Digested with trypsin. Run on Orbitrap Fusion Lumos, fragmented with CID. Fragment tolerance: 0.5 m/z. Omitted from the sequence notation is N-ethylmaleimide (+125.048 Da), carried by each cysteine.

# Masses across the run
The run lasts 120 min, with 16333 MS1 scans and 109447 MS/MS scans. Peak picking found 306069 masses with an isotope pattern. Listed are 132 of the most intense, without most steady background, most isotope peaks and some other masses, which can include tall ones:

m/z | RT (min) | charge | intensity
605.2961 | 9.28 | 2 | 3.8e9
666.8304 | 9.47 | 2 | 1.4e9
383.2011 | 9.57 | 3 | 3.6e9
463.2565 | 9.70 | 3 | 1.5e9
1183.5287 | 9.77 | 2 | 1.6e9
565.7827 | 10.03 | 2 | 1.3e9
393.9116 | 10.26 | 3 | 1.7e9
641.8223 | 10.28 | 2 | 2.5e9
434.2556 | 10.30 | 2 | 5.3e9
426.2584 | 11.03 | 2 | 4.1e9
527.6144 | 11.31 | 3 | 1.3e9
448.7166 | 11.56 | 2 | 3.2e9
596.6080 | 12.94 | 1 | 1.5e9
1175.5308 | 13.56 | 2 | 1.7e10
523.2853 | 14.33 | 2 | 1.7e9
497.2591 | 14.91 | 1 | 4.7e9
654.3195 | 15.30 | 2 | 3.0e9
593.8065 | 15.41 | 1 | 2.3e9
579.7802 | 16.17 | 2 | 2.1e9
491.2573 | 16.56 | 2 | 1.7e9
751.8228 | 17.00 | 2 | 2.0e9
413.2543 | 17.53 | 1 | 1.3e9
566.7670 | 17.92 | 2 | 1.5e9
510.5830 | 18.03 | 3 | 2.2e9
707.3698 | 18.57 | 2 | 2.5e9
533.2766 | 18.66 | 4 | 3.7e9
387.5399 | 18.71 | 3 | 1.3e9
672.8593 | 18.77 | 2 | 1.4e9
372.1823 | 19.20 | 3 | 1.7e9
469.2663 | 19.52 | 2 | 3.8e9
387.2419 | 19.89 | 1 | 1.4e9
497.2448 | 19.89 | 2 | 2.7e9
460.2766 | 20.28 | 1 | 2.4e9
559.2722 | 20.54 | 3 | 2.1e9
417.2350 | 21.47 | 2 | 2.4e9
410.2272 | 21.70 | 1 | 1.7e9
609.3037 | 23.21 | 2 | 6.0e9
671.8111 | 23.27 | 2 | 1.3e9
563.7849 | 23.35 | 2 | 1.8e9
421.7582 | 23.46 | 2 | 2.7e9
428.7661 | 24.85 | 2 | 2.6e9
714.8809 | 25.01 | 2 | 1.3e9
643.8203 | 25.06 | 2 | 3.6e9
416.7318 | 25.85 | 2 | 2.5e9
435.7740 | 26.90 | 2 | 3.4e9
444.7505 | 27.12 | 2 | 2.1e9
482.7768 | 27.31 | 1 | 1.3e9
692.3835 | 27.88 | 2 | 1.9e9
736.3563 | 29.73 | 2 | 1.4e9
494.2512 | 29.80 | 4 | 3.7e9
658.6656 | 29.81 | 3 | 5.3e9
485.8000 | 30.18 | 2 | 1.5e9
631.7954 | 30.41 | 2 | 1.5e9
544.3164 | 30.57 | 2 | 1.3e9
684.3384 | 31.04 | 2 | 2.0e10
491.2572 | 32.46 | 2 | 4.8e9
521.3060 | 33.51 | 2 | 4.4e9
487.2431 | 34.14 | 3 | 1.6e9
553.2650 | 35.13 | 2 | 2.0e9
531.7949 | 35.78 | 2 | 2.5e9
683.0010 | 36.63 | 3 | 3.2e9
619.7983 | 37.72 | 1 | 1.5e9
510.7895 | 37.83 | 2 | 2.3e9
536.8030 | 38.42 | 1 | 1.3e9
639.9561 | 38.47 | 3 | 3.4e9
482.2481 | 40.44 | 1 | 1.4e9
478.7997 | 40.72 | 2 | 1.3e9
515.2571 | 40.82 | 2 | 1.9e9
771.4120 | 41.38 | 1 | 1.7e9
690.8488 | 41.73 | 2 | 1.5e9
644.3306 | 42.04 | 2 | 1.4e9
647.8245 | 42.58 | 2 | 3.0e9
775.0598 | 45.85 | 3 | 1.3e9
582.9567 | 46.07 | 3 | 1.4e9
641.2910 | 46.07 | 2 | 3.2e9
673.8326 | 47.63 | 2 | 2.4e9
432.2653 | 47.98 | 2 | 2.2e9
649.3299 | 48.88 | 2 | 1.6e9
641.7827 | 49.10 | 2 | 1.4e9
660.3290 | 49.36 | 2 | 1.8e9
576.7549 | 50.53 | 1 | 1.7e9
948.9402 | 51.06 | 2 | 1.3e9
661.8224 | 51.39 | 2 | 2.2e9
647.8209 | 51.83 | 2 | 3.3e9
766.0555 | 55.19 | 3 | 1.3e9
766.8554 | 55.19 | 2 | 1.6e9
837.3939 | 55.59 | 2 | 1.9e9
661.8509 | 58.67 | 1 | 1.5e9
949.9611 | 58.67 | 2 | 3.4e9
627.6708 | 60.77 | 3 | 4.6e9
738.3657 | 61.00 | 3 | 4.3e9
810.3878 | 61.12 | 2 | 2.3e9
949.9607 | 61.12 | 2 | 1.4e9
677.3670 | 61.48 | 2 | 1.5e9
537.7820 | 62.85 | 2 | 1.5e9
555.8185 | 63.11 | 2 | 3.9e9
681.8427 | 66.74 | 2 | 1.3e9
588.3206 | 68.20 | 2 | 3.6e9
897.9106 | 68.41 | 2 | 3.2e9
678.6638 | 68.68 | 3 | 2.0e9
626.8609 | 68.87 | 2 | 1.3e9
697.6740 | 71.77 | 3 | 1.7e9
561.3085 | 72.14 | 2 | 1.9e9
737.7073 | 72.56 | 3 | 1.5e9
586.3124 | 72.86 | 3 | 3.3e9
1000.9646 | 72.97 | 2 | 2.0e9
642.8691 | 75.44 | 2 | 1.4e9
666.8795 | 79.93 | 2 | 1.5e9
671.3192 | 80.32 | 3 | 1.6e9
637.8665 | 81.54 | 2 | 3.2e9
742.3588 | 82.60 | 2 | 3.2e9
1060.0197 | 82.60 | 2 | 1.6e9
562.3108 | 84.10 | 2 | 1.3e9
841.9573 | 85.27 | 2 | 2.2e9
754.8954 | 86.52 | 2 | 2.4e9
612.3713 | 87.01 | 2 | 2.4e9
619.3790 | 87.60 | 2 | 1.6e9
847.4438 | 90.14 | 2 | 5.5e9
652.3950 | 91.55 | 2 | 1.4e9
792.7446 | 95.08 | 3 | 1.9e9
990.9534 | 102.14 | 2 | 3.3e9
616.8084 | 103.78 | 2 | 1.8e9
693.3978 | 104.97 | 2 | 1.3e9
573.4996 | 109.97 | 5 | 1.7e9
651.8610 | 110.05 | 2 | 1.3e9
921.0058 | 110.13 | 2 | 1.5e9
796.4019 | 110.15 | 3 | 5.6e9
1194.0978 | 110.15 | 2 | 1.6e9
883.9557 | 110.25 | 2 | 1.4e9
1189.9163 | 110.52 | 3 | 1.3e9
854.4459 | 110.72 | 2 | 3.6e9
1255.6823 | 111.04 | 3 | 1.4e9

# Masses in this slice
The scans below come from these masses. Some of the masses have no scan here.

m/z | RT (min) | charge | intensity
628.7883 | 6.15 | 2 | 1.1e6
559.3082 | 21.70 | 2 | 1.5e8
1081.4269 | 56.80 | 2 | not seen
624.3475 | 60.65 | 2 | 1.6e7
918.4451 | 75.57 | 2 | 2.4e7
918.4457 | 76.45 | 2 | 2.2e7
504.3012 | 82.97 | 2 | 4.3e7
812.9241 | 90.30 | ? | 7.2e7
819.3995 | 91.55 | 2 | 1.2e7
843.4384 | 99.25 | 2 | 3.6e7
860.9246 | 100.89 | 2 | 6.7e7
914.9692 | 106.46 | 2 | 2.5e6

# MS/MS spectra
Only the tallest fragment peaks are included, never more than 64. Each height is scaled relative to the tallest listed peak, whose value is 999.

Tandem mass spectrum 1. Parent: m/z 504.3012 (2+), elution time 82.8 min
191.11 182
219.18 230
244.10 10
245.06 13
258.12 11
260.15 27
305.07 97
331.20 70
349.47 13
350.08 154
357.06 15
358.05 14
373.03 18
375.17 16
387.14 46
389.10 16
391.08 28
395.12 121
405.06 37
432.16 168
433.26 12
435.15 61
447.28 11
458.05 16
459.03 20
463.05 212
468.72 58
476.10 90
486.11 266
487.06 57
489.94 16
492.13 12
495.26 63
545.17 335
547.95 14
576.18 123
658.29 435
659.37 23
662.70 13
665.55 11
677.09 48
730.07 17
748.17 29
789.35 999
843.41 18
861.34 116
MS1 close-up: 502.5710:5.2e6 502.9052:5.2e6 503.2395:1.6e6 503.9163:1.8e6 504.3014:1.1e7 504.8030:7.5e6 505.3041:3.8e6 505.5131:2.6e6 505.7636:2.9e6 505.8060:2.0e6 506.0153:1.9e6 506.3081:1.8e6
Sequence: AFMIITALK
Probability correct: 0.99
Ion assignments:
mz,ion
260.15,y2
331.20,y3
432.16,y4
545.17,y5
658.29,y6
789.35,y7
395.12,y7^2
468.72,y8^2
219.18,b2
350.08,b3
463.05,b4
576.18,b5
677.09,b6
748.17,b7
861.34,b8
191.11,a2
435.15,a4
495.26,p-H2O^2
433.26,y4 M+1

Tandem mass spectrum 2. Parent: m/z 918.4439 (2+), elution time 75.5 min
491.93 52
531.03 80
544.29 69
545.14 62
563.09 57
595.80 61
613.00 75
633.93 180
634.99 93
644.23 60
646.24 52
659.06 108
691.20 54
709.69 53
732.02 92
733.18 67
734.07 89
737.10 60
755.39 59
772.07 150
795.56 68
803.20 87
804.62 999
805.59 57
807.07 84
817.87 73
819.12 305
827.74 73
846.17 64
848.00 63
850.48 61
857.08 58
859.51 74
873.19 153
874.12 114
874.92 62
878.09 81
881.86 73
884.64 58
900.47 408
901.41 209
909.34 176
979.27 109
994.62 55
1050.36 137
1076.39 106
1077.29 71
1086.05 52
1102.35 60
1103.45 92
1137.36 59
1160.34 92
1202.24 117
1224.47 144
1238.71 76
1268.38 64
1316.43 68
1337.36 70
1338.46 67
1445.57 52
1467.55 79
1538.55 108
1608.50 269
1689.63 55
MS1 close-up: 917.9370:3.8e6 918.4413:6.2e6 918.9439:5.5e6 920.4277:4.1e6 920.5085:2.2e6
Sequence: QVPDSASTATAYLCGVK
Probability correct: 0.98
Ion assignments:
mz,ion
531.03,y4
644.23,y5
807.07,y6
878.09,y7
979.27,y8
1050.36,y9
1608.50,y15
804.62,y15^2
857.08,b9
909.34,p-H2O^2

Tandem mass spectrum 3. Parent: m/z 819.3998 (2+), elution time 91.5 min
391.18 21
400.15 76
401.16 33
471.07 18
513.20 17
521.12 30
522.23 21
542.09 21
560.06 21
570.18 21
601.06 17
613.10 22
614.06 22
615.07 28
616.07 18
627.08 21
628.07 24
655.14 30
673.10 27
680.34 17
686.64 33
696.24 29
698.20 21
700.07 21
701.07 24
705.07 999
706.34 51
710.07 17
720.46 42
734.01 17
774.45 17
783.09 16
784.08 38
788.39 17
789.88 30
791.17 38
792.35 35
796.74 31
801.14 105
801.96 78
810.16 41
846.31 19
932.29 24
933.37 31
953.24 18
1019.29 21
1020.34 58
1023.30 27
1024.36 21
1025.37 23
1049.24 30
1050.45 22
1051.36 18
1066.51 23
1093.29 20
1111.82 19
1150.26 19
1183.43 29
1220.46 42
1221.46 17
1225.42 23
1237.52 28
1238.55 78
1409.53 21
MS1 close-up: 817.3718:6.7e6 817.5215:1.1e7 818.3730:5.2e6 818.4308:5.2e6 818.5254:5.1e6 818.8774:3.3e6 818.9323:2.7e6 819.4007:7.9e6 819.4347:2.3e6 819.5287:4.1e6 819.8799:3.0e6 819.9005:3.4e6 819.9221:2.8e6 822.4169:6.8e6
Sequence: unassigned

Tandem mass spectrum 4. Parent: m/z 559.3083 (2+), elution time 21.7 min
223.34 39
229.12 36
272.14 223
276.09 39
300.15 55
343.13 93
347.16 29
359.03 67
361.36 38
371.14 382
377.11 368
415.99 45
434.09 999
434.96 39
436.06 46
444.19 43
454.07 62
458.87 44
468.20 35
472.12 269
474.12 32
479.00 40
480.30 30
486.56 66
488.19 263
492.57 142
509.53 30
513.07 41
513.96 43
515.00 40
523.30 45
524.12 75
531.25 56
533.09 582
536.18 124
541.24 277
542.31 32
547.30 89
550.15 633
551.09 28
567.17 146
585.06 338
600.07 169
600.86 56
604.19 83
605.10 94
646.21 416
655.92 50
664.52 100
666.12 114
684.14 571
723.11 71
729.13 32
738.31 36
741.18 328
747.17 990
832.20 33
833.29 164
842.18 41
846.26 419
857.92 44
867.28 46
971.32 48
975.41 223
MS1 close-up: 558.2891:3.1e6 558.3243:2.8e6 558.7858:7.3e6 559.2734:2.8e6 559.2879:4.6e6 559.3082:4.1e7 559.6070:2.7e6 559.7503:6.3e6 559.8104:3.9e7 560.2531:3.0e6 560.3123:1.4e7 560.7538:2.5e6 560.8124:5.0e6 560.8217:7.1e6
Sequence: AAEVTLVGTEK
Probability correct: 0.99
Ion assignments:
mz,ion
276.09,y2
377.11,y3
434.09,y4
533.09,y5
646.21,y6
747.17,y7
846.26,y8
975.41,y9
488.19,y9^2
272.14,b3
371.14,b4
472.12,b5
585.06,b6
684.14,b7
741.18,b8
842.18,b9
971.32,b10
359.03,y3-H2O
415.99,y4-H2O
454.07,b5-H2O
567.17,b6-H2O
666.12,b7-H2O
723.11,b8-H2O
343.13,a4
550.15,p-H2O^2
434.96,y4 M+1

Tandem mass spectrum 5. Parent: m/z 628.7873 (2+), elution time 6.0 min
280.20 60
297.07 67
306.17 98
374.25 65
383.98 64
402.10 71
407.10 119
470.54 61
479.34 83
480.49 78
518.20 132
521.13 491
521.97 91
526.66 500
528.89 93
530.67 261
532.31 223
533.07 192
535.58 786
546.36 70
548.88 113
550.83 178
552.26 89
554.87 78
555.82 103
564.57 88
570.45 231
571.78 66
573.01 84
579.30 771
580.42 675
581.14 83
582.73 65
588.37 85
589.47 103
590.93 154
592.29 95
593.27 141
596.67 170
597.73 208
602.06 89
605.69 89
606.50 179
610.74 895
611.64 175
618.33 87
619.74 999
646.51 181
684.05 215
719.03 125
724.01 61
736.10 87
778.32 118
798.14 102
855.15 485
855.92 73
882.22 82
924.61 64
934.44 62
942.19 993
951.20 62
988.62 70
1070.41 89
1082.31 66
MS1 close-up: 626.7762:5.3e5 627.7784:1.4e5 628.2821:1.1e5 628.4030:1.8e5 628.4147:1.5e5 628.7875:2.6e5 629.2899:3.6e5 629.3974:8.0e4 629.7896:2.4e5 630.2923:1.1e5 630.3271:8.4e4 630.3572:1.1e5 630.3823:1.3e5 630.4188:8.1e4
Sequence: VSQSGNYNTMR
Probability correct: 0.99
Ion assignments:
mz,ion
306.17,y2
407.10,y3
521.13,y4
684.05,y5
798.14,y6
855.15,y7
942.19,y8
1070.41,y9
535.58,y9^2
579.30,y10^2
402.10,b4
573.01,b6
736.10,b7
951.20,b9
1082.31,b10
297.07,b3-H2O
383.98,b4-H2O
719.03,b7-NH3
619.74,p-H2O^2
521.97,y4 M+1

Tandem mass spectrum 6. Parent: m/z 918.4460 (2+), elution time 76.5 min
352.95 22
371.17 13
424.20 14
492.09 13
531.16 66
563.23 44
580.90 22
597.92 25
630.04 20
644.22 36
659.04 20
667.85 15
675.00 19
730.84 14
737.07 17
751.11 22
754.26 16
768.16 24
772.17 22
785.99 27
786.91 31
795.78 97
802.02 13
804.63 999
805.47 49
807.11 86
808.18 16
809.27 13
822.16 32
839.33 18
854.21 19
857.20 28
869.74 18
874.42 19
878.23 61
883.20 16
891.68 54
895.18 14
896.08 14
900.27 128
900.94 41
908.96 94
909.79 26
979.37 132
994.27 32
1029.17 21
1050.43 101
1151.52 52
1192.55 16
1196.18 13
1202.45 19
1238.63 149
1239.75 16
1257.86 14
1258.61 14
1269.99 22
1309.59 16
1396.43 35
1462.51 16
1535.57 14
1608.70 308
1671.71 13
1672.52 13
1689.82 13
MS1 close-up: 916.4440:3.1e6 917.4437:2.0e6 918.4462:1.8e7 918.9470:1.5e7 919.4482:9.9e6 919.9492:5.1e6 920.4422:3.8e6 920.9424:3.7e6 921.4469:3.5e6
Same precursor as scan 2. Recurring here: that scan's y4, y5, y6, y7, y8, y9, y15 and y15^2.
Sequence: QVPDSASTATAYLCGVK
Probability correct: 0.99
Ion assignments:
mz,ion
531.16,y4
644.22,y5
807.11,y6
878.23,y7
979.37,y8
1050.43,y9
1151.52,y10
1238.63,y11
1396.43,y13
1608.70,y15
804.63,y15^2
857.20,b9
1029.17,b11
795.78,y15-H2O^2
768.16,b8-H2O
908.96,p-H2O^2
808.18,y6 M+1
1239.75,y11 M+1

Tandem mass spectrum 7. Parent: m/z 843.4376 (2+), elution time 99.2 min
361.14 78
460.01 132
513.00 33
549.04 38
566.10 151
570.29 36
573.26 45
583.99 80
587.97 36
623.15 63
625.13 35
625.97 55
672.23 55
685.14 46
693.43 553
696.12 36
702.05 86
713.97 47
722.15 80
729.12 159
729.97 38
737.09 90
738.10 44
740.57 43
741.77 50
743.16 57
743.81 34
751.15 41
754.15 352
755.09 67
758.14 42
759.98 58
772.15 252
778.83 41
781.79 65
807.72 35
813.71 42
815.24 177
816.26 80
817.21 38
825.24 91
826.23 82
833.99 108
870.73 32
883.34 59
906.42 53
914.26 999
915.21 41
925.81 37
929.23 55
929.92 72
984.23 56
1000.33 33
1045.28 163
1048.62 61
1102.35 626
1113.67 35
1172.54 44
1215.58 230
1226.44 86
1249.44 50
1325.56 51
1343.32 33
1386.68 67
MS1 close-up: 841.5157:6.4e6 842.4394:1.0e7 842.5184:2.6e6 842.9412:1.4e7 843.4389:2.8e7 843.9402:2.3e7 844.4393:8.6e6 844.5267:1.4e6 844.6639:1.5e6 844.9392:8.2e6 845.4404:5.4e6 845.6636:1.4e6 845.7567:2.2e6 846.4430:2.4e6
Sequence: ALGTQLGMPDEIVWR
Probability correct: 0.99
Ion assignments:
mz,ion
361.14,y2
460.01,y3
573.26,y4
702.05,y5
914.26,y7
1045.28,y8
1102.35,y9
1215.58,y10
672.23,y11^2
751.15,y13^2
807.72,y14^2
583.99,b6
772.15,b8
984.23,b10
1226.44,b12
685.14,y5-NH3
566.10,b6-H2O
623.15,b7-H2O
754.15,b8-H2O
833.99,p-H2O^2
915.21,y7 M+1

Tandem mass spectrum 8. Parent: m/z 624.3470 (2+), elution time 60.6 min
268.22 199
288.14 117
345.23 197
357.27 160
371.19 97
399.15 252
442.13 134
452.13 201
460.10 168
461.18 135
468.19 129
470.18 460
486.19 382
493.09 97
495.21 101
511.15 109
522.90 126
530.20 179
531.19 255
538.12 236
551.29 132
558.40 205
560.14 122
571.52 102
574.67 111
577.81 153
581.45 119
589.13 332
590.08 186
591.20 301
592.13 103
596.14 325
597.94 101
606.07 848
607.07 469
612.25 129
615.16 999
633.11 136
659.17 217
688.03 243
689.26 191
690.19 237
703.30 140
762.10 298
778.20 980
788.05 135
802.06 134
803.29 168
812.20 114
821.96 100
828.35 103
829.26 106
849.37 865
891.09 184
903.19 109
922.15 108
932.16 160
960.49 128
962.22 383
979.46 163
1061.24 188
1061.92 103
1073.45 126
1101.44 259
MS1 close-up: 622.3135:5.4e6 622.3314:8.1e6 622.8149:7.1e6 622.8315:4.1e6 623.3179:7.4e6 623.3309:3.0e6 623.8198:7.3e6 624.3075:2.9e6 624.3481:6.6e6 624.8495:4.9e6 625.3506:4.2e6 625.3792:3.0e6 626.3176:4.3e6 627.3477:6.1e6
Sequence: ATLLAYEEPLK
Probability correct: 0.99
Ion assignments:
mz,ion
357.27,y3
486.19,y4
615.16,y5
778.20,y6
849.37,y7
962.22,y8
589.13,y10^2
399.15,b4
470.18,b5
1101.44,b10
468.19,y4-H2O
452.13,b5-H2O
371.19,a4

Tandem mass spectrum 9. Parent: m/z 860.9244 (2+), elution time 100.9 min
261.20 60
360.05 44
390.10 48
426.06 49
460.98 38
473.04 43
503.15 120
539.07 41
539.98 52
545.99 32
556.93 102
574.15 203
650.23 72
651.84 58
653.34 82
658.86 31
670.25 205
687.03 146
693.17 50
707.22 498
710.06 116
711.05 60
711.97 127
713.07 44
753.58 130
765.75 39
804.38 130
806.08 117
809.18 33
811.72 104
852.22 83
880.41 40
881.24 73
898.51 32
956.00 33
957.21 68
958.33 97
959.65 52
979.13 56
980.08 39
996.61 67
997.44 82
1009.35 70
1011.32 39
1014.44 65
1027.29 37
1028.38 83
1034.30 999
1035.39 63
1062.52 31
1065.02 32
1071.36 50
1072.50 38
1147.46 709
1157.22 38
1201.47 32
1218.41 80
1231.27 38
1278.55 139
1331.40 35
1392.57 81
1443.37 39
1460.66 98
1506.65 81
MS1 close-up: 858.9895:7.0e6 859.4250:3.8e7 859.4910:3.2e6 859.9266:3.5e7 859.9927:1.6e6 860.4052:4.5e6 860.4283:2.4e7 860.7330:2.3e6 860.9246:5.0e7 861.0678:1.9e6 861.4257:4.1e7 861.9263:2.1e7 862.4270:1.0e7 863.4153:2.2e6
Sequence: ITNNMICVGFLEGGK
Probability correct: 0.99
Ion assignments:
mz,ion
390.10,y4
503.15,y5
650.23,y6
707.22,y7
1034.30,y9
1147.46,y10
1278.55,y11
1392.57,y12
1506.65,y13
753.58,y13^2
804.38,y14^2
574.15,b5
1014.44,b8
1071.36,b9
1218.41,b10
1331.40,b11
1460.66,b12
426.06,b4-NH3
670.25,b6-NH3
997.44,b8-NH3
1201.47,b10-NH3
1035.39,y9 M+1
1072.50,b9 M+1

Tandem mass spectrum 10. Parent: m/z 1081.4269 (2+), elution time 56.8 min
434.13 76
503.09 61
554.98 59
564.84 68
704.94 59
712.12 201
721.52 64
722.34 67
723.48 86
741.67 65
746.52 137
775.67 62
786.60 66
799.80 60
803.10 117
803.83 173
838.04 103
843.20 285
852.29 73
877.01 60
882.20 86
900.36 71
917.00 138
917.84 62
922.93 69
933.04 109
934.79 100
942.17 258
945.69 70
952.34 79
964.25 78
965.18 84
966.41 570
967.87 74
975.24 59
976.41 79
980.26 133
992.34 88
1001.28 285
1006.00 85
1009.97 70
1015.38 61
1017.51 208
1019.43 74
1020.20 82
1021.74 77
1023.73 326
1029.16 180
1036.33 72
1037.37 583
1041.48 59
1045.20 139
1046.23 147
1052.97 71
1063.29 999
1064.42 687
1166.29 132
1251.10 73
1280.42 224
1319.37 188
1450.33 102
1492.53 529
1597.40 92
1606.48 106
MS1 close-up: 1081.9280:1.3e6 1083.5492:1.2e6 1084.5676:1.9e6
Sequence: DYYNNPDNEGHMFMQMR
Probability correct: 0.99
Ion assignments:
mz,ion
434.13,y3
712.12,y5
843.20,y6
980.26,y7
1037.37,y8
1166.29,y9
1280.42,y10
1492.53,y12
746.52,y12^2
1606.48,y13
803.83,y13^2
942.17,y15^2
1023.73,y16^2
882.20,b7
1319.37,b11
1450.33,b12
1597.40,b13
1020.20,y8-NH3

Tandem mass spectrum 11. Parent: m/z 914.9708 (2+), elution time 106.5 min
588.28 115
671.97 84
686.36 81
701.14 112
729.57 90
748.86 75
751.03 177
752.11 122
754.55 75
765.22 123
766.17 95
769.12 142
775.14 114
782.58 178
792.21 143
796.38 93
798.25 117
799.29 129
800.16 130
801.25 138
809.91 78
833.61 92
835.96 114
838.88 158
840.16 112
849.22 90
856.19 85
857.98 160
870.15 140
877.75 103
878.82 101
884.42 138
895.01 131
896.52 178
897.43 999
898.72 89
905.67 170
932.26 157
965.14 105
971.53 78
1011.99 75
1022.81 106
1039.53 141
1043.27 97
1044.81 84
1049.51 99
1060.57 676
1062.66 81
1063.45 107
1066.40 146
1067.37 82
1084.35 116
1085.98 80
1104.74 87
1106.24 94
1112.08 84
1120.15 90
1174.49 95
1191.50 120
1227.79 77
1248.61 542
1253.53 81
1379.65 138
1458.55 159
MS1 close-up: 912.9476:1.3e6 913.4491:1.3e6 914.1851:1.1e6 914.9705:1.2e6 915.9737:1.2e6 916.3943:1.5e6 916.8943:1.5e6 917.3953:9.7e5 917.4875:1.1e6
Sequence: YTGQMGMYPVINLTLK
Probability correct: 0.99
Ion assignments:
mz,ion
588.28,y5
897.43,y8
1060.57,y9
1191.50,y10
1248.61,y11
1379.65,y12
754.55,y13^2
769.12,b7
932.26,b8

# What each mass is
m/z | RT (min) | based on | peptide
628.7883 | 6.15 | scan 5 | VSQSGNYNTMR
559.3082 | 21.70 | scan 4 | AAEVTLVGTEK
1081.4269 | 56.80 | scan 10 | DYYNNPDNEGHMFMQMR
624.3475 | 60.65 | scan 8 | ATLLAYEEPLK
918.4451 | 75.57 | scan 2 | QVPDSASTATAYLCGVK
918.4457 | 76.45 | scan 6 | QVPDSASTATAYLCGVK
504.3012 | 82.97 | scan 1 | AFMIITALK
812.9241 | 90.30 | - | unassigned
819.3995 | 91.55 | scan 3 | unassigned
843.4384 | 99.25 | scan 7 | ALGTQLGMPDEIVWR
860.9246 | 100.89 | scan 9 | ITNNMICVGFLEGGK
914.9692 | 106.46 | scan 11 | YTGQMGMYPVINLTLK